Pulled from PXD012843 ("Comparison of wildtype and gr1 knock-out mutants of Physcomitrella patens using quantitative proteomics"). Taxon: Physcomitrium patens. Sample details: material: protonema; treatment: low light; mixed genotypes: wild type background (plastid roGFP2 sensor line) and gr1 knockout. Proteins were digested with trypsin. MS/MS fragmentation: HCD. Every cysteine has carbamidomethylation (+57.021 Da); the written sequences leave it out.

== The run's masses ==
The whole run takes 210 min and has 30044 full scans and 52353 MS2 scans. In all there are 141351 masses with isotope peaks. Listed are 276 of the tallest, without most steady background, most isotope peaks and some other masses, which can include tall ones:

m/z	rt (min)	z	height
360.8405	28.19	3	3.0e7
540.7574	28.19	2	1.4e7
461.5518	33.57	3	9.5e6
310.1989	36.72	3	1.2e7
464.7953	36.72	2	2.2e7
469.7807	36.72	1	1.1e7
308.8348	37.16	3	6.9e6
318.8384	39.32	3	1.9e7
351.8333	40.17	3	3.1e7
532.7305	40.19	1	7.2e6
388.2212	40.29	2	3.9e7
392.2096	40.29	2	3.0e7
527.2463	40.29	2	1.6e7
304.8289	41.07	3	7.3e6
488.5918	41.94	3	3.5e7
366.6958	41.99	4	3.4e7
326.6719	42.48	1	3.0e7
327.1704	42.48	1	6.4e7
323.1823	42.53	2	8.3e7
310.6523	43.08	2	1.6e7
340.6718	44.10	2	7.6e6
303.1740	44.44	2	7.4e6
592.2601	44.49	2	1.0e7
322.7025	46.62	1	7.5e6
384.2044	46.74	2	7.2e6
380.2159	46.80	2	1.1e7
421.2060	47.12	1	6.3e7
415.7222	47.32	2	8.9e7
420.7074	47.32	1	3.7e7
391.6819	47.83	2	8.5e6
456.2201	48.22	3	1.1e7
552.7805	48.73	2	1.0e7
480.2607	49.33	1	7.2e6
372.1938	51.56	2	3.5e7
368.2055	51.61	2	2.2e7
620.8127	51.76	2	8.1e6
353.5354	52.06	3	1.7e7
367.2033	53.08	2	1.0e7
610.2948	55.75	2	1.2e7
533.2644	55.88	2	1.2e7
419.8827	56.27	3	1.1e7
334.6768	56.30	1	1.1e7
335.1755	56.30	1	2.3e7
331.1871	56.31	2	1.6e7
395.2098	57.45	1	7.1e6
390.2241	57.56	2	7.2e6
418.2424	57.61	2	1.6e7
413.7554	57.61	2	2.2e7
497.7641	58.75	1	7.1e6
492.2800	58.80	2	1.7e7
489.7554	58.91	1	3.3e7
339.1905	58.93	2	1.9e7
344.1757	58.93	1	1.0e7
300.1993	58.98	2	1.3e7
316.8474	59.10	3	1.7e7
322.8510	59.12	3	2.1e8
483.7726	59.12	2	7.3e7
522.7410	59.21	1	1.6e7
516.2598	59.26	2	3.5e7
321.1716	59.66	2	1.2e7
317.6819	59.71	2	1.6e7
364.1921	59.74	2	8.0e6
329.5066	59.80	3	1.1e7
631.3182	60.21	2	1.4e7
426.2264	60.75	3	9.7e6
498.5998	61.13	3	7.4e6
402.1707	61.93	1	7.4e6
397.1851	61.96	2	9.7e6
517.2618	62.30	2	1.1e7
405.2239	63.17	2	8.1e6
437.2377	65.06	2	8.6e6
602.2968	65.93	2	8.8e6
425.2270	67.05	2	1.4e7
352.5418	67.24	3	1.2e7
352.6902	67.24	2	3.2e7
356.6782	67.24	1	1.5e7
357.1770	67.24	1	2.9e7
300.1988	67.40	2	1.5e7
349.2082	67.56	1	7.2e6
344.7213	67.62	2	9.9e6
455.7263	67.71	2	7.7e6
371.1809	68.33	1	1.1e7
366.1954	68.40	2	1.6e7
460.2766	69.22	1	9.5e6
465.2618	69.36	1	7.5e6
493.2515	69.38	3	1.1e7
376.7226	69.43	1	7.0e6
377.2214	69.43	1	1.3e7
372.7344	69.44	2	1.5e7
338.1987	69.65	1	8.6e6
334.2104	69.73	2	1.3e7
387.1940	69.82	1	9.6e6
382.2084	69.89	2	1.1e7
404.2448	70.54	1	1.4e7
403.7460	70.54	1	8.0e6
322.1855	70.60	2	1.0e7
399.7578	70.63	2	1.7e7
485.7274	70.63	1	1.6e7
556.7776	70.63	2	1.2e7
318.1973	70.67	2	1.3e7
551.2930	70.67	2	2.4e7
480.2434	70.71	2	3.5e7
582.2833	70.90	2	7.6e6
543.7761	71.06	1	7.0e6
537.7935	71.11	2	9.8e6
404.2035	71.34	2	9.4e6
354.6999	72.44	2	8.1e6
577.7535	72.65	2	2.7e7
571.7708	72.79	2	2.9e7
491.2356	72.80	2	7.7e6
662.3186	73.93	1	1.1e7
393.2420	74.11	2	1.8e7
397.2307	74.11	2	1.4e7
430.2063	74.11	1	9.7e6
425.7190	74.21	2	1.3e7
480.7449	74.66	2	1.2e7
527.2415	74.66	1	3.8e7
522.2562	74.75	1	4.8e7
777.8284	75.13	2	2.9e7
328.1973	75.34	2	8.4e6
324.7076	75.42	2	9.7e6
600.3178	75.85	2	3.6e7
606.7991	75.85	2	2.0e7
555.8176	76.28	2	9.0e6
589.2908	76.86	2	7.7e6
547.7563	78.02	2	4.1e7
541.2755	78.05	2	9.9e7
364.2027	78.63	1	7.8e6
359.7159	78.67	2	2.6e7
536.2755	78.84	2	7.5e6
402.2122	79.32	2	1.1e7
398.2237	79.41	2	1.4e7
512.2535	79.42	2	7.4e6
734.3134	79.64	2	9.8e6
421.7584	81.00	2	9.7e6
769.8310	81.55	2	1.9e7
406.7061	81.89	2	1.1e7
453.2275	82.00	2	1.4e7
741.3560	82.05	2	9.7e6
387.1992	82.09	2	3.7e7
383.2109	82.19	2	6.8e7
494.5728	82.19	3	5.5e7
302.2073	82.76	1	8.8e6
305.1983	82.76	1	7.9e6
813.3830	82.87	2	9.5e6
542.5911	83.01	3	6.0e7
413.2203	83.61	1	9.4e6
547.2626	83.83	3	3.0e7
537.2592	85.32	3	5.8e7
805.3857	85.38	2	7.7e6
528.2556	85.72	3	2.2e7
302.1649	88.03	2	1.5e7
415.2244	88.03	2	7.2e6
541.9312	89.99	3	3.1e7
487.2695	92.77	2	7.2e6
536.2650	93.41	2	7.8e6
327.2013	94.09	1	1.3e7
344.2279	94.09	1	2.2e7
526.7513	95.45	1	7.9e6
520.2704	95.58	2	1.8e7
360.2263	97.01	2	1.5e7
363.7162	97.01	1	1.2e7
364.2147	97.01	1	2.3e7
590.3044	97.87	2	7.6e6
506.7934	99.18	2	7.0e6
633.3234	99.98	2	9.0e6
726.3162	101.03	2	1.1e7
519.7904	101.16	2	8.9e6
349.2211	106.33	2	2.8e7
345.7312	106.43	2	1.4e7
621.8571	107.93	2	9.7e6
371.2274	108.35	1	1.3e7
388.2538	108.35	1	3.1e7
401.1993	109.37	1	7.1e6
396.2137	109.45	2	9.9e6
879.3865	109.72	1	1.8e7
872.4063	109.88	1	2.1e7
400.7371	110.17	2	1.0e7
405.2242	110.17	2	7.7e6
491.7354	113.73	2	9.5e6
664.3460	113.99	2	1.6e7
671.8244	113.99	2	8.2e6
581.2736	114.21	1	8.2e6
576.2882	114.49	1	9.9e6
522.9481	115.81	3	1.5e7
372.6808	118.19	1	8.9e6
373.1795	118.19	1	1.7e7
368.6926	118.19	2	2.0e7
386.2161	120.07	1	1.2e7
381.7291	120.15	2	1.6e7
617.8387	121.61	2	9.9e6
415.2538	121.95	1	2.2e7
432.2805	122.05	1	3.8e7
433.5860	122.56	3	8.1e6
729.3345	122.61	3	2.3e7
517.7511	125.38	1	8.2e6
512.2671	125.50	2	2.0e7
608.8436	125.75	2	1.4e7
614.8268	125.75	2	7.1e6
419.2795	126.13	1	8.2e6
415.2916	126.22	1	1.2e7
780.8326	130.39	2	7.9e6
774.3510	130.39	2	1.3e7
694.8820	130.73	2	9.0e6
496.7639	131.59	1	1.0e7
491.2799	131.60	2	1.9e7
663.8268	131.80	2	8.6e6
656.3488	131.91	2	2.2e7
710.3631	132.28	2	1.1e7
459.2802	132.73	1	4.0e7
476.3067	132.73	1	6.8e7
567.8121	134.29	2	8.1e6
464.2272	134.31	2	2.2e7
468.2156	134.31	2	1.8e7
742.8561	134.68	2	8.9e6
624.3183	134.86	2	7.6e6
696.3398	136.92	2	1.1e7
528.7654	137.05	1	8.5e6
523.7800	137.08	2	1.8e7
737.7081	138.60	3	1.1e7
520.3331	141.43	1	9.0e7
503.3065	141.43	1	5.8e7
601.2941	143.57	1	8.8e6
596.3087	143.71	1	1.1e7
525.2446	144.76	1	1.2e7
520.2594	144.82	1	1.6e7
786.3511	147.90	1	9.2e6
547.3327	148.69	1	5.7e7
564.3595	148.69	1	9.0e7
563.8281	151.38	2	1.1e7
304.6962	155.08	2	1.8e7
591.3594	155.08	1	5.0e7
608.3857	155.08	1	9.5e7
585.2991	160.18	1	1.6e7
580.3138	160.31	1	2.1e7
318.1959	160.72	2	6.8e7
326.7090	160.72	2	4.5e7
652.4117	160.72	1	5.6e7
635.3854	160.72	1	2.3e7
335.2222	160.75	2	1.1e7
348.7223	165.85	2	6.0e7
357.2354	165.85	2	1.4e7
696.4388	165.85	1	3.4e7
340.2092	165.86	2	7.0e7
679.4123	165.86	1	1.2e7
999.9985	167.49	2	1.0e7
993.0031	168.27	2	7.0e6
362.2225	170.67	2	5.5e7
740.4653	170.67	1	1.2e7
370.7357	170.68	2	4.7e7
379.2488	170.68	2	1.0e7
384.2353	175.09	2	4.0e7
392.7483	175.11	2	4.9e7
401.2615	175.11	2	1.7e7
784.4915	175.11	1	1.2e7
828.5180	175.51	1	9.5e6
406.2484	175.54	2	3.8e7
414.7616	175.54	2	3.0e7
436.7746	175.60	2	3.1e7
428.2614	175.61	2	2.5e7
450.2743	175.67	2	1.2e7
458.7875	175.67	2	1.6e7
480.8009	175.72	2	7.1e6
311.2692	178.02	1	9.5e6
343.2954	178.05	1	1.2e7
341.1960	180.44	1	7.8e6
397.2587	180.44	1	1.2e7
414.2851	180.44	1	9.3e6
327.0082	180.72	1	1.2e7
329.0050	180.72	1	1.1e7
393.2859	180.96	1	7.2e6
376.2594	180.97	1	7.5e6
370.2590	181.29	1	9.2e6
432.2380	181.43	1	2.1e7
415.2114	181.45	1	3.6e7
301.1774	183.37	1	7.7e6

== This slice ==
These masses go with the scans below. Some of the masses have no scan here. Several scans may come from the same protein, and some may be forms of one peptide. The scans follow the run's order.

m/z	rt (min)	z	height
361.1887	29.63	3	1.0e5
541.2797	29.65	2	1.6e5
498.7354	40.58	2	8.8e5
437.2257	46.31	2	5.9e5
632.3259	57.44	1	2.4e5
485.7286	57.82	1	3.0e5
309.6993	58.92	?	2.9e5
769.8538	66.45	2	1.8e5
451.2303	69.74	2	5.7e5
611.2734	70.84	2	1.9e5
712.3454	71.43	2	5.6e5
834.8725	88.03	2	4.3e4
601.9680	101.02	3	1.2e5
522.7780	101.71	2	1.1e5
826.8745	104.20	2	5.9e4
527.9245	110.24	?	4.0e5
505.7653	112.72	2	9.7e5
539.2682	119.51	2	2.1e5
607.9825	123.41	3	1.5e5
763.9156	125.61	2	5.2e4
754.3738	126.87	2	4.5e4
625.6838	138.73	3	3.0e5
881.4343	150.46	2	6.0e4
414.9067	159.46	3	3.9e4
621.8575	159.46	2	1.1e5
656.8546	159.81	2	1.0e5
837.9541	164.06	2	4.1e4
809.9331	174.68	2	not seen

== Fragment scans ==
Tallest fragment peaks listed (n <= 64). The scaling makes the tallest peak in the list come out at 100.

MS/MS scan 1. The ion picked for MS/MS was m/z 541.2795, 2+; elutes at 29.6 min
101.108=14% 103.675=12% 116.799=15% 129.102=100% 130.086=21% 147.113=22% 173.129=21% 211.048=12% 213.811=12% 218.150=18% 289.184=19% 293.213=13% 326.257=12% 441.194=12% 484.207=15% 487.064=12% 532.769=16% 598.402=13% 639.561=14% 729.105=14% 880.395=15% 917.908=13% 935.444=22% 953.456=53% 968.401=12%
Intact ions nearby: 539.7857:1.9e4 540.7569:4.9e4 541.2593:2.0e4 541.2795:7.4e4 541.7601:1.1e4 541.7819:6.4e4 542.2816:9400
Sequence: KSEETFAAAK 90%
Labelled peaks:
101.108=14%(a1) 103.675=12%(none) 116.799=15%(none) 129.102=100%(y1-H2O) 130.086=21%(y1-NH3) 147.113=22%(y1) 173.129=21%(none) 211.048=12%(none) 213.811=12%(none) 218.150=18%(y2) 289.184=19%(y3) 293.213=13%(none) 326.257=12%(none) 441.194=12%(none) 484.207=15%(none) 487.064=12%(none) 532.769=16%(p-NH3(2+)) 598.402=13%(none) 639.561=14%(none) 729.105=14%(none) 880.395=15%(none) 917.908=13%(none) 935.444=22%(b9) 953.456=53%(y9) 968.401=12%(none)

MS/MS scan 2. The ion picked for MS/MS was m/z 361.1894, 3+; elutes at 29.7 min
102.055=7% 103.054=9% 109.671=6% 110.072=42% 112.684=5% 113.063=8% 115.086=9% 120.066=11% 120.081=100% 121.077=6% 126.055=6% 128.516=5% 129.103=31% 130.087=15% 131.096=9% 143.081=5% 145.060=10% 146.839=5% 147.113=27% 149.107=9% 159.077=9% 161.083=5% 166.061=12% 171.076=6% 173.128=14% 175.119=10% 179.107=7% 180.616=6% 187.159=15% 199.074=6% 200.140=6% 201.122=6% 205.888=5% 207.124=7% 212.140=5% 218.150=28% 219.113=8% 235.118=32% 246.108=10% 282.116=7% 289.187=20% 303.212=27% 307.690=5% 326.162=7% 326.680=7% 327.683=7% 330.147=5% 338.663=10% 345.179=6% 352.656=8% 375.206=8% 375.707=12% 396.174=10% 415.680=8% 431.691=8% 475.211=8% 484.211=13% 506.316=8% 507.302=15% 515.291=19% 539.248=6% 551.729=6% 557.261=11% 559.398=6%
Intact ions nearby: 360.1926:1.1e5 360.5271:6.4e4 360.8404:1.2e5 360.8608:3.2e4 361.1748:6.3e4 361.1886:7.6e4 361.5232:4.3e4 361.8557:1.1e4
Same neutral mass as scan 1, at another charge and at about the same time. Shared peaks include scan 1's y1, y2 and y3.
Sequence: KSEETFAAAK 99%
Labelled peaks:
102.055=7%(immonium E) 103.054=9%(none) 109.671=6%(none) 110.072=42%(none) 112.684=5%(none) 113.063=8%(none) 115.086=9%(none) 120.066=11%(none) 120.081=100%(immonium F) 121.077=6%(none) 126.055=6%(none) 128.516=5%(none) 129.103=31%(y1-H2O) 130.087=15%(y1-NH3) 131.096=9%(none) 143.081=5%(none) 145.060=10%(none) 146.839=5%(none) 147.113=27%(y1) 149.107=9%(none) 159.077=9%(none) 161.083=5%(none) 166.061=12%(none) 171.076=6%(none) 173.128=14%(none) 175.119=10%(none) 179.107=7%(none) 180.616=6%(y4(2+)) 187.159=15%(none) 199.074=6%(none) 200.140=6%(y2-H2O) 201.122=6%(y2-NH3) 205.888=5%(none) 207.124=7%(none) 212.140=5%(none) 218.150=28%(y2) 219.113=8%(none) 235.118=32%(none) 246.108=10%(none) 282.116=7%(none) 289.187=20%(y3) 303.212=27%(none) 307.690=5%(none) 326.162=7%(none) 326.680=7%(none) 327.683=7%(none) 330.147=5%(none) 338.663=10%(none) 345.179=6%(b3) 352.656=8%(none) 375.206=8%(none) 375.707=12%(none) 396.174=10%(none) 415.680=8%(none) 431.691=8%(none) 475.211=8%(none) 484.211=13%(none) 506.316=8%(none) 507.302=15%(none) 515.291=19%(none) 539.248=6%(none) 551.729=6%(none) 557.261=11%(b5-H2O) 559.398=6%(none)

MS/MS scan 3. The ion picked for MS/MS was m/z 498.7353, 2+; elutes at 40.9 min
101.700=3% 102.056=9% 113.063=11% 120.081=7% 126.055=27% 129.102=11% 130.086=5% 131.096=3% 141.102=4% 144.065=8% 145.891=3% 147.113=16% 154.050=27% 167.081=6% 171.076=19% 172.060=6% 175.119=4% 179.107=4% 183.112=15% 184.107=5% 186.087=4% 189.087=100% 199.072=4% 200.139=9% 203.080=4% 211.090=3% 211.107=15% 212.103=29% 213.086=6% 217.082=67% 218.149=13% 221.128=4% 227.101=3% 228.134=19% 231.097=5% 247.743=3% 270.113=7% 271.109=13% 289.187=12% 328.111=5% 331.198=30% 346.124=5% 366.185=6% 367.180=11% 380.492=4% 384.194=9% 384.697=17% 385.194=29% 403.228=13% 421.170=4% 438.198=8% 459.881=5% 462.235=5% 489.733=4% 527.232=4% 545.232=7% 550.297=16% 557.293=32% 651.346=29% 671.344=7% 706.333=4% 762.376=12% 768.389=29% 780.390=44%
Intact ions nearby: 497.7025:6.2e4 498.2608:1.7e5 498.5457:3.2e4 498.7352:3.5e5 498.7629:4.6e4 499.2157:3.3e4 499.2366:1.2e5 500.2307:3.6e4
Sequence: SEETFNAAK 99%
Labelled peaks:
101.700=3%(none) 102.056=9%(immonium E) 113.063=11%(none) 120.081=7%(immonium F) 126.055=27%(none) 129.102=11%(y1-H2O) 130.086=5%(y1-NH3) 131.096=3%(none) 141.102=4%(none) 144.065=8%(none) 145.891=3%(none) 147.113=16%(y1) 154.050=27%(none) 167.081=6%(none) 171.076=19%(none) 172.060=6%(none) 175.119=4%(none) 179.107=4%(none) 183.112=15%(none) 184.107=5%(none) 186.087=4%(int NA) 189.087=100%(a2) 199.072=4%(b2-H2O) 200.139=9%(y2-H2O) 203.080=4%(none) 211.090=3%(none) 211.107=15%(none) 212.103=29%(none) 213.086=6%(int ET-H2O) 217.082=67%(b2) 218.149=13%(y2) 221.128=4%(none) 227.101=3%(none) 228.134=19%(none) 231.097=5%(int ET) 247.743=3%(none) 270.113=7%(none) 271.109=13%(none) 289.187=12%(y3) 328.111=5%(b3-H2O) 331.198=30%(none) 346.124=5%(b3) 366.185=6%(none) 367.180=11%(none) 380.492=4%(none) 384.194=9%(none) 384.697=17%(none) 385.194=29%(none) 403.228=13%(y4) 421.170=4%(none) 438.198=8%(none) 459.881=5%(none) 462.235=5%(none) 489.733=4%(p-H2O(2+)) 527.232=4%(none) 545.232=7%(none) 550.297=16%(y5) 557.293=32%(none) 651.346=29%(y6) 671.344=7%(none) 706.333=4%(none) 762.376=12%(y7-H2O) 768.389=29%(none) 780.390=44%(y7)

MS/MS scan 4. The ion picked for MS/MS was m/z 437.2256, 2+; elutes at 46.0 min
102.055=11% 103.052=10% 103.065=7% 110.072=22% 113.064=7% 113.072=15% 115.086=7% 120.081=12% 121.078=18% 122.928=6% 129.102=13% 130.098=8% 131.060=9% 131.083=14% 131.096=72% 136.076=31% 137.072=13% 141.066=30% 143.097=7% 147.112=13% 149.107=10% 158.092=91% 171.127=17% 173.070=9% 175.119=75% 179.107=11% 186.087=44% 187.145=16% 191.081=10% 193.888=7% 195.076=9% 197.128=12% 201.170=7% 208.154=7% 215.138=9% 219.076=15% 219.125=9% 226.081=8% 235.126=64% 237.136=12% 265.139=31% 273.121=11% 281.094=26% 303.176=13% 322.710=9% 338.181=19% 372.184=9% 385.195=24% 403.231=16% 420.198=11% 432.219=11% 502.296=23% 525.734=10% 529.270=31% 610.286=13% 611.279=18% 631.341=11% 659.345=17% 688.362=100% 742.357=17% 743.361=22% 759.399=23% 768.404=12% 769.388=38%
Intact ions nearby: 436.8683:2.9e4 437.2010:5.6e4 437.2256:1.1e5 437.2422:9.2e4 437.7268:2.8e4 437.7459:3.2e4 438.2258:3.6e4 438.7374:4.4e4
Sequence: NAGEVLDR 99%
Labelled peaks:
102.055=11%(immonium E) 103.052=10%(none) 103.065=7%(none) 110.072=22%(none) 113.064=7%(none) 113.072=15%(none) 115.086=7%(none) 120.081=12%(none) 121.078=18%(none) 122.928=6%(none) 129.102=13%(none) 130.098=8%(none) 131.060=9%(none) 131.083=14%(none) 131.096=72%(none) 136.076=31%(none) 137.072=13%(none) 141.066=30%(none) 143.097=7%(none) 147.112=13%(none) 149.107=10%(none) 158.092=91%(a2) 171.127=17%(none) 173.070=9%(none) 175.119=75%(y1) 179.107=11%(none) 186.087=44%(b2) 187.145=16%(none) 191.081=10%(none) 193.888=7%(none) 195.076=9%(none) 197.128=12%(none) 201.170=7%(none) 208.154=7%(none) 215.138=9%(none) 219.076=15%(none) 219.125=9%(none) 226.081=8%(b3-NH3) 235.126=64%(none) 237.136=12%(none) 265.139=31%(none) 273.121=11%(y2-NH3) 281.094=26%(none) 303.176=13%(none) 322.710=9%(none) 338.181=19%(none) 372.184=9%(none) 385.195=24%(none) 403.231=16%(y3) 420.198=11%(none) 432.219=11%(none) 502.296=23%(y4) 525.734=10%(none) 529.270=31%(none) 610.286=13%(none) 611.279=18%(none) 631.341=11%(y5) 659.345=17%(none) 688.362=100%(y6) 742.357=17%(none) 743.361=22%(none) 759.399=23%(y7) 768.404=12%(none) 769.388=38%(none)

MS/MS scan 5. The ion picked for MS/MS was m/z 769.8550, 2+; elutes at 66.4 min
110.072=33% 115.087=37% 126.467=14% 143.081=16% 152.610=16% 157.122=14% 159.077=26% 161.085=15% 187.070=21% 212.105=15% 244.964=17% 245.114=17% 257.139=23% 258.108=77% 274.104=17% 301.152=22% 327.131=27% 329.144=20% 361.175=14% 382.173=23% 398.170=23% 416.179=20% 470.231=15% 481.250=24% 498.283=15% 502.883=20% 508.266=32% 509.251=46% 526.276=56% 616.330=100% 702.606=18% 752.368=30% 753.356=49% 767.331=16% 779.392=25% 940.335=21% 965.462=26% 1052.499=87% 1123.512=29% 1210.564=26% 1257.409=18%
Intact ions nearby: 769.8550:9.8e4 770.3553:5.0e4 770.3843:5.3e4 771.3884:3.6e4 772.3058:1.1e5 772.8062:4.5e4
Sequence: AADASASDAYPEGSVK 99%
Labelled peaks:
110.072=33%(none) 115.087=37%(a2) 126.467=14%(none) 143.081=16%(b2) 152.610=16%(none) 157.122=14%(none) 159.077=26%(int AS) 161.085=15%(none) 187.070=21%(int AD) 212.105=15%(none) 244.964=17%(none) 245.114=17%(none) 257.139=23%(none) 258.108=77%(b3) 274.104=17%(int DAS) 301.152=22%(a4) 327.131=27%(none) 329.144=20%(b4) 361.175=14%(none) 382.173=23%(none) 398.170=23%(b5-H2O) 416.179=20%(b5) 470.231=15%(none) 481.250=24%(none) 498.283=15%(none) 502.883=20%(none) 508.266=32%(none) 509.251=46%(none) 526.276=56%(none) 616.330=100%(y6) 702.606=18%(none) 752.368=30%(none) 753.356=49%(none) 767.331=16%(none) 779.392=25%(y7) 940.335=21%(none) 965.462=26%(y9) 1052.499=87%(y10) 1123.512=29%(y11) 1210.564=26%(y12) 1257.409=18%(none)

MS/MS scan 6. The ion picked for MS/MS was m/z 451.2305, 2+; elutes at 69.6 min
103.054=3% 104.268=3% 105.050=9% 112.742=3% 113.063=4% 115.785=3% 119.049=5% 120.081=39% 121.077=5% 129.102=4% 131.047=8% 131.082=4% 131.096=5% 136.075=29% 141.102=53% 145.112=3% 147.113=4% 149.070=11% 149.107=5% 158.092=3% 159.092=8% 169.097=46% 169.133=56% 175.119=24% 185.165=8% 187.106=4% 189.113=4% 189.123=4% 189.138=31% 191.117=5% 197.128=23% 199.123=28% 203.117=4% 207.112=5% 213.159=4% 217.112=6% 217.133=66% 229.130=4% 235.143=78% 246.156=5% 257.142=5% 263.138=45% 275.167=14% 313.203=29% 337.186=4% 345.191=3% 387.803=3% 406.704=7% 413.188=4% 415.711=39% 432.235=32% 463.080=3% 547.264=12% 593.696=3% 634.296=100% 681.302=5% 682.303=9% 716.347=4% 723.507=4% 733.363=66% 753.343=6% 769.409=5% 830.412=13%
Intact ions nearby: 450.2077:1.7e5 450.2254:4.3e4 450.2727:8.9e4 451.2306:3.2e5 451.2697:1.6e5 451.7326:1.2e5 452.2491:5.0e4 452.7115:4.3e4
Sequence: APVSDWAR 99%
Labelled peaks:
103.054=3%(none) 104.268=3%(none) 105.050=9%(none) 112.742=3%(none) 113.063=4%(none) 115.785=3%(none) 119.049=5%(none) 120.081=39%(none) 121.077=5%(none) 129.102=4%(none) 131.047=8%(none) 131.082=4%(none) 131.096=5%(none) 136.075=29%(none) 141.102=53%(a2) 145.112=3%(none) 147.113=4%(none) 149.070=11%(none) 149.107=5%(none) 158.092=3%(y1-NH3) 159.092=8%(immonium W) 169.097=46%(b2) 169.133=56%(int PV-CO) 175.119=24%(y1) 185.165=8%(none) 187.106=4%(int VS) 189.113=4%(none) 189.123=4%(none) 189.138=31%(none) 191.117=5%(none) 197.128=23%(int PV) 199.123=28%(none) 203.117=4%(none) 207.112=5%(none) 213.159=4%(none) 217.112=6%(none) 217.133=66%(none) 229.130=4%(y2-NH3) 235.143=78%(none) 246.156=5%(y2) 257.142=5%(none) 263.138=45%(none) 275.167=14%(none) 313.203=29%(none) 337.186=4%(b4-H2O) 345.191=3%(none) 387.803=3%(none) 406.704=7%(y7-H2O(2+)) 413.188=4%(none) 415.711=39%(y7(2+)) 432.235=32%(y3) 463.080=3%(none) 547.264=12%(y4) 593.696=3%(none) 634.296=100%(y5) 681.302=5%(none) 682.303=9%(none) 716.347=4%(none) 723.507=4%(none) 733.363=66%(y6) 753.343=6%(none) 769.409=5%(none) 830.412=13%(y7)

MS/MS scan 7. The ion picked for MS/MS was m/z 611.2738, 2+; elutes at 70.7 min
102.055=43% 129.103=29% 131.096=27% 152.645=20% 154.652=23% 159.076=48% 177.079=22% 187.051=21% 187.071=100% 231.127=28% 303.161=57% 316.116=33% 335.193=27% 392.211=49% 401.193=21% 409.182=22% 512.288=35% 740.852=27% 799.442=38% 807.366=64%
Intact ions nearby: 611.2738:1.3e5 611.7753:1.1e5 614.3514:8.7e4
Sequence: ADEVDNWGSTK 99%
Labelled peaks:
102.055=43%(immonium E) 129.103=29%(y1-H2O) 131.096=27%(none) 152.645=20%(none) 154.652=23%(none) 159.076=48%(a2) 177.079=22%(none) 187.051=21%(none) 187.071=100%(b2) 231.127=28%(none) 303.161=57%(none) 316.116=33%(b3) 335.193=27%(y3) 392.211=49%(y4) 401.193=21%(none) 409.182=22%(none) 512.288=35%(none) 740.852=27%(none) 799.442=38%(none) 807.366=64%(y7)

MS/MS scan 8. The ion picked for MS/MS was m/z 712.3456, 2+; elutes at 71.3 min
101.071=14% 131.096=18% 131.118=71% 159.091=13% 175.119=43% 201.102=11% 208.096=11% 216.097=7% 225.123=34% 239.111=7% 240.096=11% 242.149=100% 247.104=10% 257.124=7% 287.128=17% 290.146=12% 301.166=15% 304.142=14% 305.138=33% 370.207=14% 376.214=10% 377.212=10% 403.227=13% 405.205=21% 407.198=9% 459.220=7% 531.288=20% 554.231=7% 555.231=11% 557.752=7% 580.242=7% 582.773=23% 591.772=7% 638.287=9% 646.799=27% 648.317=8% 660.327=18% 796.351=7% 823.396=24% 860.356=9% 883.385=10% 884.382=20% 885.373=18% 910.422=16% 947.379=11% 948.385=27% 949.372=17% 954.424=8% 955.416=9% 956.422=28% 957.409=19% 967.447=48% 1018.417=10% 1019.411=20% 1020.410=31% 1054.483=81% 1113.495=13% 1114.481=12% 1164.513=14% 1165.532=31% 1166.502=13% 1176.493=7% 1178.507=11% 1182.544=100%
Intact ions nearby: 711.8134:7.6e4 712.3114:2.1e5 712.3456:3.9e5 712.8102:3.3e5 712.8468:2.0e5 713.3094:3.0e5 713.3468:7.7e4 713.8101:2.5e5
Sequence: LQQSGSYEQLDR 99%
Labelled peaks:
101.071=14%(immonium Q) 131.096=18%(none) 131.118=71%(none) 159.091=13%(none) 175.119=43%(y1) 201.102=11%(none) 208.096=11%(none) 216.097=7%(int QS) 225.123=34%(b2-NH3) 239.111=7%(none) 240.096=11%(none) 242.149=100%(b2) 247.104=10%(none) 257.124=7%(int QQ) 287.128=17%(none) 290.146=12%(y2) 301.166=15%(none) 304.142=14%(none) 305.138=33%(none) 370.207=14%(b3) 376.214=10%(none) 377.212=10%(none) 403.227=13%(y3) 405.205=21%(none) 407.198=9%(none) 459.220=7%(none) 531.288=20%(y4) 554.231=7%(none) 555.231=11%(none) 557.752=7%(none) 580.242=7%(none) 582.773=23%(none) 591.772=7%(y10(2+)) 638.287=9%(none) 646.799=27%(y11-H2O(2+)) 648.317=8%(none) 660.327=18%(y5) 796.351=7%(none) 823.396=24%(y6) 860.356=9%(none) 883.385=10%(none) 884.382=20%(none) 885.373=18%(none) 910.422=16%(y7) 947.379=11%(none) 948.385=27%(none) 949.372=17%(none) 954.424=8%(none) 955.416=9%(none) 956.422=28%(none) 957.409=19%(none) 967.447=48%(y8) 1018.417=10%(none) 1019.411=20%(none) 1020.410=31%(none) 1054.483=81%(y9) 1113.495=13%(none) 1114.481=12%(none) 1164.513=14%(none) 1165.532=31%(none) 1166.502=13%(none) 1176.493=7%(none) 1178.507=11%(none) 1182.544=100%(y10)

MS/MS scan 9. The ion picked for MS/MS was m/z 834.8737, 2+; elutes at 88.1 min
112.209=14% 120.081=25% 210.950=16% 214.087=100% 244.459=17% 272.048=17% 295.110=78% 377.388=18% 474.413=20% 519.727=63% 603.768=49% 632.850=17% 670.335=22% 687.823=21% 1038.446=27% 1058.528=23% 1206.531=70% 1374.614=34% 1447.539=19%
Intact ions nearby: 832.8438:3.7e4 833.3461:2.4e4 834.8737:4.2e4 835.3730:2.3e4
Sequence: FM[Oxidation]PAPAPTGGDGYSER 60%
Labelled peaks:
112.209=14%(none) 120.081=25%(immonium F) 210.950=16%(none) 214.087=100%(none) 244.459=17%(none) 272.048=17%(none) 295.110=78%(b2) 377.388=18%(none) 474.413=20%(none) 519.727=63%(y10(2+)) 603.768=49%(y12(2+)) 632.850=17%(none) 670.335=22%(none) 687.823=21%(y14(2+)) 1038.446=27%(y10) 1058.528=23%(none) 1206.531=70%(y12) 1374.614=34%(y14) 1447.539=19%(none)

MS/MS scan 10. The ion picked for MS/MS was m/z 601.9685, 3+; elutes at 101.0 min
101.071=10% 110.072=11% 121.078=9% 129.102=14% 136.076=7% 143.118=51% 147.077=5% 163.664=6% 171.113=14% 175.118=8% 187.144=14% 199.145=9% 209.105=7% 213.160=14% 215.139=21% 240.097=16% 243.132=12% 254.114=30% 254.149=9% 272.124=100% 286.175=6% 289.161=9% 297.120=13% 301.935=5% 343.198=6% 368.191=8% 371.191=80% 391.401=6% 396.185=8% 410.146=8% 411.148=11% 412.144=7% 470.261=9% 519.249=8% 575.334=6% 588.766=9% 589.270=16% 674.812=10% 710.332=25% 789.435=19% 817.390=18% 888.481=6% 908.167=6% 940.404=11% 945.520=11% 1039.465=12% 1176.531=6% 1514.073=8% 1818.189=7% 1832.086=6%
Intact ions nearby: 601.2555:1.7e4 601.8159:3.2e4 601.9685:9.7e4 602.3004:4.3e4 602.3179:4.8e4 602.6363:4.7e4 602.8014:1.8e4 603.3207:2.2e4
Sequence: GITIATAHVEYETENR 99%
Labelled peaks:
101.071=10%(none) 110.072=11%(immonium H) 121.078=9%(none) 129.102=14%(none) 136.076=7%(immonium Y) 143.118=51%(a2) 147.077=5%(none) 163.664=6%(none) 171.113=14%(b2) 175.118=8%(y1) 187.144=14%(none) 199.145=9%(none) 209.105=7%(none) 213.160=14%(none) 215.139=21%(none) 240.097=16%(none) 243.132=12%(none) 254.114=30%(none) 254.149=9%(b3-H2O) 272.124=100%(none) 286.175=6%(int TIA) 289.161=9%(y2) 297.120=13%(none) 301.935=5%(none) 343.198=6%(none) 368.191=8%(none) 371.191=80%(none) 391.401=6%(none) 396.185=8%(none) 410.146=8%(none) 411.148=11%(none) 412.144=7%(none) 470.261=9%(none) 519.249=8%(y4) 575.334=6%(none) 588.766=9%(y9(2+)) 589.270=16%(none) 674.812=10%(y11(2+)) 710.332=25%(y12(2+)) 789.435=19%(none) 817.390=18%(y14(2+)) 888.481=6%(none) 908.167=6%(none) 940.404=11%(y7) 945.520=11%(none) 1039.465=12%(y8) 1176.531=6%(y9) 1514.073=8%(none) 1818.189=7%(none) 1832.086=6%(none)

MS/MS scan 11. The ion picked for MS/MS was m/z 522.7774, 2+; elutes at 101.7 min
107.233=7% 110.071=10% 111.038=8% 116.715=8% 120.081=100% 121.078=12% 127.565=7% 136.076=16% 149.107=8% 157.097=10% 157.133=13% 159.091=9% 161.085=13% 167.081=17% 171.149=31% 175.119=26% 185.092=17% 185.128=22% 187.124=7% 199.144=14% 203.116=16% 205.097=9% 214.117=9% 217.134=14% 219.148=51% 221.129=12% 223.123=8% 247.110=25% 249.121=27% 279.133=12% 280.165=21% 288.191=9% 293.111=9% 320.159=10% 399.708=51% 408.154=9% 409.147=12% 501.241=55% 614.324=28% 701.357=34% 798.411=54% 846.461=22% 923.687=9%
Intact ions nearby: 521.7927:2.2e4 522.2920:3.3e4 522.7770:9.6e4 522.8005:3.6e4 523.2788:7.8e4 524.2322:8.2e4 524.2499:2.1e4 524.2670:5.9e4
Sequence: FVPSLPNDR 95%
Labelled peaks:
107.233=7%(none) 110.071=10%(none) 111.038=8%(none) 116.715=8%(none) 120.081=100%(immonium F) 121.078=12%(none) 127.565=7%(none) 136.076=16%(none) 149.107=8%(none) 157.097=10%(int PS-CO) 157.133=13%(none) 159.091=9%(none) 161.085=13%(none) 167.081=17%(int PS-H2O) 171.149=31%(none) 175.119=26%(y1) 185.092=17%(int PS) 185.128=22%(none) 187.124=7%(none) 199.144=14%(none) 203.116=16%(none) 205.097=9%(none) 214.117=9%(none) 217.134=14%(none) 219.148=51%(a2) 221.129=12%(none) 223.123=8%(none) 247.110=25%(none) 249.121=27%(none) 279.133=12%(none) 280.165=21%(none) 288.191=9%(none) 293.111=9%(none) 320.159=10%(none) 399.708=51%(y7(2+)) 408.154=9%(none) 409.147=12%(none) 501.241=55%(y4) 614.324=28%(y5) 701.357=34%(y6) 798.411=54%(y7) 846.461=22%(none) 923.687=9%(none)

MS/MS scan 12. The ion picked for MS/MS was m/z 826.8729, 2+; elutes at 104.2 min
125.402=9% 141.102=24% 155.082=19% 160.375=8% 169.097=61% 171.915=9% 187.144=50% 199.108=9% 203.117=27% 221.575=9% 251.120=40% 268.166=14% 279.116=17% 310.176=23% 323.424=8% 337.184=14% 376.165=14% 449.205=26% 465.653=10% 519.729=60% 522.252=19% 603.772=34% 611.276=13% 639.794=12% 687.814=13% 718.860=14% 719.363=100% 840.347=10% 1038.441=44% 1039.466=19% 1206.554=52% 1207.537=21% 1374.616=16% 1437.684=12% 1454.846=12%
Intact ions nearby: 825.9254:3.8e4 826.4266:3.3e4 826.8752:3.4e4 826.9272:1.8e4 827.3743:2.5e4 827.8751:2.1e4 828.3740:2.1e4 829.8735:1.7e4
Sequence: FMPAPAPTGGDGYSER 90%
Labelled peaks:
125.402=9%(none) 141.102=24%(none) 155.082=19%(none) 160.375=8%(none) 169.097=61%(none) 171.915=9%(none) 187.144=50%(none) 199.108=9%(none) 203.117=27%(none) 221.575=9%(none) 251.120=40%(a2) 268.166=14%(none) 279.116=17%(b2) 310.176=23%(none) 323.424=8%(none) 337.184=14%(int PAPA) 376.165=14%(b3) 449.205=26%(none) 465.653=10%(none) 519.729=60%(y10(2+)) 522.252=19%(none) 603.772=34%(y12(2+)) 611.276=13%(y5) 639.794=12%(none) 687.814=13%(y14(2+)) 718.860=14%(none) 719.363=100%(none) 840.347=10%(y8) 1038.441=44%(y10) 1039.466=19%(none) 1206.554=52%(y12) 1207.537=21%(none) 1374.616=16%(y14) 1437.684=12%(none) 1454.846=12%(none)

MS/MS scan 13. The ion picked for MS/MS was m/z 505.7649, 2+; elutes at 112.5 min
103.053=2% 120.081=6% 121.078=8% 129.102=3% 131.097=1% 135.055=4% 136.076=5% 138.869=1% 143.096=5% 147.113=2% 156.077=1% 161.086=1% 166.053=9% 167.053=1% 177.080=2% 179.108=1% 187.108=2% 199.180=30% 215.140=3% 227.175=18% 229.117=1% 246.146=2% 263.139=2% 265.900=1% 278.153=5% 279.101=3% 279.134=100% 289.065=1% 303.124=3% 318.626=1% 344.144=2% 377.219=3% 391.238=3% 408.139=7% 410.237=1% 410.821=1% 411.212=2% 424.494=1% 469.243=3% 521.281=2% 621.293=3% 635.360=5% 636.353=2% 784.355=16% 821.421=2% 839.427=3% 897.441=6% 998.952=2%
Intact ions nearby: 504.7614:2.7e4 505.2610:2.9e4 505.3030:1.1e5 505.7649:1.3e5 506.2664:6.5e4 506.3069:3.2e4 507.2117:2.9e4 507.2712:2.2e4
Sequence: no confident match

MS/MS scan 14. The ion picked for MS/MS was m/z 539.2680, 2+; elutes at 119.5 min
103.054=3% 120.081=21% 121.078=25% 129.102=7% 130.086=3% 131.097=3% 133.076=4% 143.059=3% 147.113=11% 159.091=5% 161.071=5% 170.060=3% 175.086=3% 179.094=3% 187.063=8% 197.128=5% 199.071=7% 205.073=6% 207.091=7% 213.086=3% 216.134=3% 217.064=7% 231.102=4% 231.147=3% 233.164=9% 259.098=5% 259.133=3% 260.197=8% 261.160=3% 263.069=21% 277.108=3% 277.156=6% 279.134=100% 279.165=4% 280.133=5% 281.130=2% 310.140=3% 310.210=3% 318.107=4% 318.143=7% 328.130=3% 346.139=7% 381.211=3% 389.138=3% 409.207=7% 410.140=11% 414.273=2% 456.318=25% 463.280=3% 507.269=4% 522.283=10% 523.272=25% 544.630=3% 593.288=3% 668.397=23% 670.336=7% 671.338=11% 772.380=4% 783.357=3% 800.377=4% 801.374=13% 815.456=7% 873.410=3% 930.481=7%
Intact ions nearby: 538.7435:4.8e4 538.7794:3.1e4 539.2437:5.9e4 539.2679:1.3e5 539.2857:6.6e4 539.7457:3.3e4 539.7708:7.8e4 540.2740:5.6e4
Sequence: M[Oxidation]DFPDPVIK 99%
Labelled peaks:
103.054=3%(none) 120.081=21%(immonium F) 121.078=25%(none) 129.102=7%(y1-H2O) 130.086=3%(y1-NH3) 131.097=3%(none) 133.076=4%(none) 143.059=3%(none) 147.113=11%(y1) 159.091=5%(none) 161.071=5%(none) 170.060=3%(none) 175.086=3%(none) 179.094=3%(none) 187.063=8%(none) 197.128=5%(none) 199.071=7%(b2-CH4SO) 205.073=6%(none) 207.091=7%(none) 213.086=3%(none) 216.134=3%(none) 217.064=7%(none) 231.102=4%(none) 231.147=3%(none) 233.164=9%(none) 259.098=5%(none) 259.133=3%(none) 260.197=8%(y2) 261.160=3%(none) 263.069=21%(b2) 277.108=3%(none) 277.156=6%(none) 279.134=100%(none) 279.165=4%(none) 280.133=5%(none) 281.130=2%(none) 310.140=3%(int PDP) 310.210=3%(int PVI) 318.107=4%(none) 318.143=7%(none) 328.130=3%(none) 346.139=7%(b3-CH4SO) 381.211=3%(none) 389.138=3%(none) 409.207=7%(int PDPV) 410.140=11%(b3) 414.273=2%(none) 456.318=25%(y4) 463.280=3%(none) 507.269=4%(p-CH4SO(2+)) 522.283=10%(none) 523.272=25%(none) 544.630=3%(none) 593.288=3%(none) 668.397=23%(y6) 670.336=7%(none) 671.338=11%(none) 772.380=4%(none) 783.357=3%(none) 800.377=4%(none) 801.374=13%(none) 815.456=7%(y7) 873.410=3%(none) 930.481=7%(y8)

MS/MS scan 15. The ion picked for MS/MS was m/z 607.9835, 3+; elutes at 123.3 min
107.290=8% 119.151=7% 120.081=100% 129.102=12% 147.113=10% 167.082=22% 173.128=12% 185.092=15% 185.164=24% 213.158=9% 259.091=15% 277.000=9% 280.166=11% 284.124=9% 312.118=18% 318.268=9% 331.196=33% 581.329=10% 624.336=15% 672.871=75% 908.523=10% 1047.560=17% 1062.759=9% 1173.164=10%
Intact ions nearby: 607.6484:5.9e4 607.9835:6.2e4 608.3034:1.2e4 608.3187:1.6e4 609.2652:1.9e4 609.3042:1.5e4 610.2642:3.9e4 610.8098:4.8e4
Sequence: EEAFPSLGESLTTKPSK via the M+1 peak 90%
Labelled peaks:
107.290=8%(none) 119.151=7%(none) 120.081=100%(immonium F) 129.102=12%(y1-H2O) 147.113=10%(y1) 167.082=22%(int PS-H2O) 173.128=12%(none) 185.092=15%(int PS) 185.164=24%(none) 213.158=9%(none) 259.091=15%(b2) 277.000=9%(none) 280.166=11%(none) 284.124=9%(none) 312.118=18%(b3-H2O) 318.268=9%(none) 331.196=33%(y3) 581.329=10%(none) 624.336=15%(y12(2+)) 672.871=75%(y13(2+)) 908.523=10%(none) 1047.560=17%(y10) 1062.759=9%(none) 1173.164=10%(none)

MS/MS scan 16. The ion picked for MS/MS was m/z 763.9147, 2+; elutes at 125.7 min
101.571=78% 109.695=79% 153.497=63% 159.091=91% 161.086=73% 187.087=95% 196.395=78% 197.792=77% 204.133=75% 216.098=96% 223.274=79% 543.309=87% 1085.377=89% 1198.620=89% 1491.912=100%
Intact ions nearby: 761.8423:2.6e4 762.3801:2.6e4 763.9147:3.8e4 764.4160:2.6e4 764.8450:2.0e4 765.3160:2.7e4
Sequence: GSALAALQGTNPELGK 90%
Labelled peaks:
101.571=78%(none) 109.695=79%(none) 153.497=63%(none) 159.091=91%(none) 161.086=73%(none) 187.087=95%(none) 196.395=78%(none) 197.792=77%(none) 204.133=75%(y2) 216.098=96%(b3) 223.274=79%(none) 543.309=87%(y5) 1085.377=89%(none) 1198.620=89%(y12) 1491.912=100%(none)

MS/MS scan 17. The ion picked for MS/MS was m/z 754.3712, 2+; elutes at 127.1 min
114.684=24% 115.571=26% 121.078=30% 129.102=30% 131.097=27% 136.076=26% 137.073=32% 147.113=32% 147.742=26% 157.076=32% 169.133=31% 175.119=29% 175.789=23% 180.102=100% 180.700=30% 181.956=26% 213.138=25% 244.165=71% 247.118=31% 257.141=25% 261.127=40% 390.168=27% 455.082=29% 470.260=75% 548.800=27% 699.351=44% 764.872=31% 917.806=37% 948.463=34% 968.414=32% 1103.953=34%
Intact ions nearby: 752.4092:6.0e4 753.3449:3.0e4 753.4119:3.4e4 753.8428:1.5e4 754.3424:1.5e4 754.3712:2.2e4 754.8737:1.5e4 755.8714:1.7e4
Sequence: LM[Oxidation]EAVDSYIPEPK 99%
Labelled peaks:
114.684=24%(none) 115.571=26%(none) 121.078=30%(none) 129.102=30%(y1-H2O) 131.097=27%(none) 136.076=26%(immonium Y) 137.073=32%(none) 147.113=32%(y1) 147.742=26%(none) 157.076=32%(none) 169.133=31%(none) 175.119=29%(none) 175.789=23%(none) 180.102=100%(none) 180.700=30%(none) 181.956=26%(none) 213.138=25%(none) 244.165=71%(y2) 247.118=31%(none) 257.141=25%(none) 261.127=40%(b2) 390.168=27%(b3) 455.082=29%(none) 470.260=75%(y4) 548.800=27%(none) 699.351=44%(none) 764.872=31%(none) 917.806=37%(none) 948.463=34%(y8) 968.414=32%(none) 1103.953=34%(none)

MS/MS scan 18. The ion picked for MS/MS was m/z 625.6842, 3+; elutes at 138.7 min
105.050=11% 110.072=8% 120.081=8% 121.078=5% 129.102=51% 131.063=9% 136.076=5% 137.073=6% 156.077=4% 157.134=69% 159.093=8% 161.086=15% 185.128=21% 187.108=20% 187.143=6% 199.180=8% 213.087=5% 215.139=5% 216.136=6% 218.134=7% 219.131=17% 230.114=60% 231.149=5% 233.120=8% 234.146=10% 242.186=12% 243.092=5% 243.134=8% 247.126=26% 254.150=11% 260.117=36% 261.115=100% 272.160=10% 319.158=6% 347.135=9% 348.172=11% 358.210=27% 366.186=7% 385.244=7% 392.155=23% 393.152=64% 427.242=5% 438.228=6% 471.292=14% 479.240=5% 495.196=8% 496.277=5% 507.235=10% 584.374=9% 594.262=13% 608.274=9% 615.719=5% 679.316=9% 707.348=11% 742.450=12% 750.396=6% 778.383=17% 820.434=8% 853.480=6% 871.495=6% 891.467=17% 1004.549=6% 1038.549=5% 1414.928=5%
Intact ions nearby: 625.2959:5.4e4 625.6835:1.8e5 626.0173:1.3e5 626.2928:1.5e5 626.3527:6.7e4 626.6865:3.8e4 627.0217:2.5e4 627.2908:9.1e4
Sequence: ALNDQHVLLEGTLLKPN 99%
Labelled peaks:
105.050=11%(none) 110.072=8%(immonium H) 120.081=8%(none) 121.078=5%(none) 129.102=51%(none) 131.063=9%(none) 136.076=5%(none) 137.073=6%(none) 156.077=4%(none) 157.134=69%(a2) 159.093=8%(none) 161.086=15%(none) 185.128=21%(b2) 187.108=20%(none) 187.143=6%(none) 199.180=8%(none) 213.087=5%(y2-NH3) 215.139=5%(none) 216.136=6%(none) 218.134=7%(none) 219.131=17%(none) 230.114=60%(y2) 231.149=5%(none) 233.120=8%(none) 234.146=10%(none) 242.186=12%(none) 243.092=5%(none) 243.134=8%(none) 247.126=26%(none) 254.150=11%(int GTL-H2O) 260.117=36%(none) 261.115=100%(none) 272.160=10%(int GTL) 319.158=6%(none) 347.135=9%(none) 348.172=11%(none) 358.210=27%(y3) 366.186=7%(none) 385.244=7%(int GTLL) 392.155=23%(none) 393.152=64%(none) 427.242=5%(y8-H2O(2+)) 438.228=6%(none) 471.292=14%(y4) 479.240=5%(none) 495.196=8%(int NDQH) 496.277=5%(none) 507.235=10%(none) 584.374=9%(y5) 594.262=13%(none) 608.274=9%(none) 615.719=5%(none) 679.316=9%(b6) 707.348=11%(none) 742.450=12%(y7) 750.396=6%(none) 778.383=17%(b7) 820.434=8%(none) 853.480=6%(y8-H2O) 871.495=6%(y8) 891.467=17%(b8) 1004.549=6%(b9) 1038.549=5%(none) 1414.928=5%(none)

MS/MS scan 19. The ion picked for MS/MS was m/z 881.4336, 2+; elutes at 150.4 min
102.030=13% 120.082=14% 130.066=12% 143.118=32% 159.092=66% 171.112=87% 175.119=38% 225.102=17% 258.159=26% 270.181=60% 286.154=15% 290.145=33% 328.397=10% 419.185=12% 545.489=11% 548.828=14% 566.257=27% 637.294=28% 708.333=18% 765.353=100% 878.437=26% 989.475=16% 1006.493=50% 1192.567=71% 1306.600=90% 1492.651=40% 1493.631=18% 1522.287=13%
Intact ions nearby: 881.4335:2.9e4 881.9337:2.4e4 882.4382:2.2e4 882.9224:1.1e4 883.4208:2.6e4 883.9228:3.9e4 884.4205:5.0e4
Sequence: AVVWNGEQLGAAFEDR 99%
Labelled peaks:
102.030=13%(none) 120.082=14%(immonium F) 130.066=12%(none) 143.118=32%(a2) 159.092=66%(immonium W) 171.112=87%(b2) 175.119=38%(y1) 225.102=17%(none) 258.159=26%(int VW-CO) 270.181=60%(b3) 286.154=15%(int VW) 290.145=33%(y2) 328.397=10%(none) 419.185=12%(y3) 545.489=11%(none) 548.828=14%(none) 566.257=27%(y4) 637.294=28%(y5) 708.333=18%(y6) 765.353=100%(y7) 878.437=26%(y8) 989.475=16%(y9-NH3) 1006.493=50%(y9) 1192.567=71%(y11) 1306.600=90%(y12) 1492.651=40%(none) 1493.631=18%(none) 1522.287=13%(none)

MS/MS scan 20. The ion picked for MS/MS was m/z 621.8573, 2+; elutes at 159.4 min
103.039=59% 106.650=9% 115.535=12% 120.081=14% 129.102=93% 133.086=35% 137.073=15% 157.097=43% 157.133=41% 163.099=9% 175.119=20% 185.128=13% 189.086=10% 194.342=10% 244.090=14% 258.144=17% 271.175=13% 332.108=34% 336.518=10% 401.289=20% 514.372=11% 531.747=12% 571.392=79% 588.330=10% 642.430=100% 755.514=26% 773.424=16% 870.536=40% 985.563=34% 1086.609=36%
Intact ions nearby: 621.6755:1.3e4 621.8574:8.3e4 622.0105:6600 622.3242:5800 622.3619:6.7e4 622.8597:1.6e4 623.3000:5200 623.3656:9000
Sequence: GVTDDLAGIIIR 99%
Labelled peaks:
103.039=59%(none) 106.650=9%(none) 115.535=12%(none) 120.081=14%(none) 129.102=93%(a2) 133.086=35%(none) 137.073=15%(none) 157.097=43%(b2) 157.133=41%(int LA-CO) 163.099=9%(none) 175.119=20%(y1) 185.128=13%(int LA) 189.086=10%(none) 194.342=10%(none) 244.090=14%(none) 258.144=17%(b3) 271.175=13%(y2-NH3) 332.108=34%(int TDD) 336.518=10%(none) 401.289=20%(y3) 514.372=11%(y4) 531.747=12%(none) 571.392=79%(y5) 588.330=10%(none) 642.430=100%(y6) 755.514=26%(y7) 773.424=16%(none) 870.536=40%(y8) 985.563=34%(y9) 1086.609=36%(y10)

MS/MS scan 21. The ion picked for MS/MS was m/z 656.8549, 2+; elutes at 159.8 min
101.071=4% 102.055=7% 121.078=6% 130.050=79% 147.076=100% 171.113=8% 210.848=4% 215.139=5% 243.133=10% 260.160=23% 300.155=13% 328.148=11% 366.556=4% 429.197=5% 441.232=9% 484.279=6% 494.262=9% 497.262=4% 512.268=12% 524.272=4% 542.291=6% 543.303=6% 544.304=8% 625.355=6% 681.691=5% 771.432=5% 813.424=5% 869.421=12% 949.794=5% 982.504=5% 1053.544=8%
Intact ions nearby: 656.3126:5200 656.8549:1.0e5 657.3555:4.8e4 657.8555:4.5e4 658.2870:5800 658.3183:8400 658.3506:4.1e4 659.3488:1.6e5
Sequence: IGELEPTELAIQ 99%
Labelled peaks:
101.071=4%(immonium Q) 102.055=7%(immonium E) 121.078=6%(none) 130.050=79%(y1-NH3) 147.076=100%(y1) 171.113=8%(b2) 210.848=4%(none) 215.139=5%(none) 243.133=10%(y2-NH3) 260.160=23%(y2) 300.155=13%(b3) 328.148=11%(int EPT) 366.556=4%(none) 429.197=5%(int GELE) 441.232=9%(int LEPT) 484.279=6%(none) 494.262=9%(none) 497.262=4%(none) 512.268=12%(int PTELA) 524.272=4%(b5-H2O) 542.291=6%(b5) 543.303=6%(none) 544.304=8%(none) 625.355=6%(int PTELAI) 681.691=5%(none) 771.432=5%(y7) 813.424=5%(none) 869.421=12%(b8) 949.794=5%(none) 982.504=5%(b9) 1053.544=8%(b10)

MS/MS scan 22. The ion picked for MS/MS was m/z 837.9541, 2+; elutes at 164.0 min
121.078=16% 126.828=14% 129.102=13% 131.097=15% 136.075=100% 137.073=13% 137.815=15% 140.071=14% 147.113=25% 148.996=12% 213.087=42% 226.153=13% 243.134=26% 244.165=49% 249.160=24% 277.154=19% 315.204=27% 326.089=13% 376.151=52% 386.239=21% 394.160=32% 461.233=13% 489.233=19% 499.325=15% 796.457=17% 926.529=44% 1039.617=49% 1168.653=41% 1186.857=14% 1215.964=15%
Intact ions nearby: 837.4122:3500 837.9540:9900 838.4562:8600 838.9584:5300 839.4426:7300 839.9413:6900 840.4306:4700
Sequence: ETYLELDQLALAAPK 99%
Labelled peaks:
121.078=16%(none) 126.828=14%(none) 129.102=13%(y1-H2O) 131.097=15%(none) 136.075=100%(immonium Y) 137.073=13%(none) 137.815=15%(none) 140.071=14%(none) 147.113=25%(y1) 148.996=12%(none) 213.087=42%(b2-H2O) 226.153=13%(y2-H2O) 243.134=26%(int LE) 244.165=49%(y2) 249.160=24%(int YL-CO) 277.154=19%(int YL) 315.204=27%(y3) 326.089=13%(none) 376.151=52%(b3-H2O) 386.239=21%(y4) 394.160=32%(b3) 461.233=13%(none) 489.233=19%(b4-H2O) 499.325=15%(y5) 796.457=17%(none) 926.529=44%(y9) 1039.617=49%(y10) 1168.653=41%(y11) 1186.857=14%(none) 1215.964=15%(none)

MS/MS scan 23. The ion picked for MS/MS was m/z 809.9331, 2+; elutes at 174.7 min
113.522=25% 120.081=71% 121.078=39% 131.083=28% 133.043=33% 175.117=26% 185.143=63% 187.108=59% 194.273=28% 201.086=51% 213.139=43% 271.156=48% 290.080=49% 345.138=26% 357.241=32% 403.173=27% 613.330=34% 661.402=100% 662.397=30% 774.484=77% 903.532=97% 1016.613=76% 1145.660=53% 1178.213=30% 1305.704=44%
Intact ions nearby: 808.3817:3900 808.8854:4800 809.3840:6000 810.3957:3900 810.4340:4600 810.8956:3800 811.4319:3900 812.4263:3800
Sequence: EALCELELPYILR 99%
Labelled peaks:
113.522=25%(none) 120.081=71%(none) 121.078=39%(none) 131.083=28%(none) 133.043=33%(immonium C(cam)) 175.117=26%(y1) 185.143=63%(none) 187.108=59%(none) 194.273=28%(none) 201.086=51%(b2) 213.139=43%(none) 271.156=48%(none) 290.080=49%(int CE) 345.138=26%(none) 357.241=32%(none) 403.173=27%(none) 613.330=34%(none) 661.402=100%(y5) 662.397=30%(none) 774.484=77%(y6) 903.532=97%(y7) 1016.613=76%(y8) 1145.660=53%(y9) 1178.213=30%(none) 1305.704=44%(y10)

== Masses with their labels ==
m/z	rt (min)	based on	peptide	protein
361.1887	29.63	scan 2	KSEETFAAAK	a variant or close relative of glutamate-1-semialdehyde 2,1-aminomutase (A0A2K1J8C1)
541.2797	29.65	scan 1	KSEETFAAAK	a variant or close relative of glutamate-1-semialdehyde 2,1-aminomutase (A0A2K1J8C1)
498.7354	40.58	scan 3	SEETFNAAK	glutamate-1-semialdehyde 2,1-aminomutase (A0A2K1J8C1)
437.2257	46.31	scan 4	NAGEVLDR	F-ATPase gamma subunit (A0A2K1IY51)
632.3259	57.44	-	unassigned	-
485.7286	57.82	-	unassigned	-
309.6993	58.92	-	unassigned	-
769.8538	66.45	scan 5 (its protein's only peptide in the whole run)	AADASASDAYPEGSVK	Sugar phosphate transporter domain-containing protein (A0A2K1JQU0) (rests on one peptide)
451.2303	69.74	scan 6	APVSDWAR	PsbP C-terminal domain-containing protein (A0A2K1KN31)
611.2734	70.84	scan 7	ADEVDNWGSTK	Uncharacterized protein (A0A7I4DEK9)
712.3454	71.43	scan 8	LQQSGSYEQLDR	glutamate-1-semialdehyde 2,1-aminomutase (A0A2K1J8C1)
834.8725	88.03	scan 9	FM[Oxidation]PAPAPTGGDGYSER (uncertain)	Uncharacterized protein (A0A7I4DEK9), if the peptide is right
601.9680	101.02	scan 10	GITIATAHVEYETENR	Elongation factor Tu (A0A2K1IVK9)
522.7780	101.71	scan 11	FVPSLPNDR	Uncharacterized protein (A0A7I4DEK9)
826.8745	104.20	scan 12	FMPAPAPTGGDGYSER	Uncharacterized protein (A0A7I4DEK9)
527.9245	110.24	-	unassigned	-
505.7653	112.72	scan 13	unassigned	-
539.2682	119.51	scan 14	M[Oxidation]DFPDPVIK	Elongation factor G, chloroplastic (A0A2K1JQF3)
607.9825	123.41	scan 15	EEAFPSLGESLTTKPSK via the M+1 peak	Uncharacterized protein (A0A7I4DEK9)
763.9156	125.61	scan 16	GSALAALQGTNPELGK	Elongation factor Tu (A0A2K1IVK9)
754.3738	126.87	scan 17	LM[Oxidation]EAVDSYIPEPK	Elongation factor Tu (A0A2K1IVK9)
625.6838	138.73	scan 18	ALNDQHVLLEGTLLKPN	Fructose-bisphosphate aldolase (A9SKS8)
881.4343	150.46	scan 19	AVVWNGEQLGAAFEDR	Elongation factor G, chloroplastic (A0A2K1JQF3)
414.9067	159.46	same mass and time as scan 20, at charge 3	GVTDDLAGIIIR	protein-serine/threonine phosphatase (A9SWS6)
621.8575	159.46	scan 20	GVTDDLAGIIIR	protein-serine/threonine phosphatase (A9SWS6)
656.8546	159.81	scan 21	IGELEPTELAIQ	Fructose-bisphosphate aldolase (A9SKS8)
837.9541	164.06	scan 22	ETYLELDQLALAAPK	protein-serine/threonine phosphatase (A9SWS6)
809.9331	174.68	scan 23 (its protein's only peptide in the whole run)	EALCELELPYILR	GST N-terminal domain-containing protein (A0A2K1K7H1) (rests on one peptide)

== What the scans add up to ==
- Scans 1, 2, 3 and 8: 3 peptides of glutamate-1-semialdehyde 2,1-aminomutase (LOC112293572, A0A2K1J8C1) or of its close relatives.
- Scans 7, 11, 12 and 15: 4 peptides of Uncharacterized protein (LOC112279795, A0A7I4DEK9). These scans cover residues 37-53, 186-194, 224-234 and 236-251 of its 514 residues. Scan 9 may belong here too.
- Scans 10, 16 and 17: 3 peptides of Elongation factor Tu (LOC112272962, A0A2K1IVK9). These scans cover residues 199-214, 312-327 and 333-345 of its 537 residues.
- Scans 14 and 19: 2 peptides of Elongation factor G, chloroplastic (LOC112289622, A0A2K1JQF3). These scans cover residues 272-287 and 491-499 of its 786 residues.
- Scans 18 and 21: 2 peptides of Fructose-bisphosphate aldolase (LOC112286803, A9SKS8). These scans cover residues 149-160 and 211-227 of its 356 residues.
- Scans 20 and 22: 2 peptides of protein-serine/threonine phosphatase (LOC112284734, A9SWS6). These scans cover residues 146-160 and 345-356 of its 357 residues.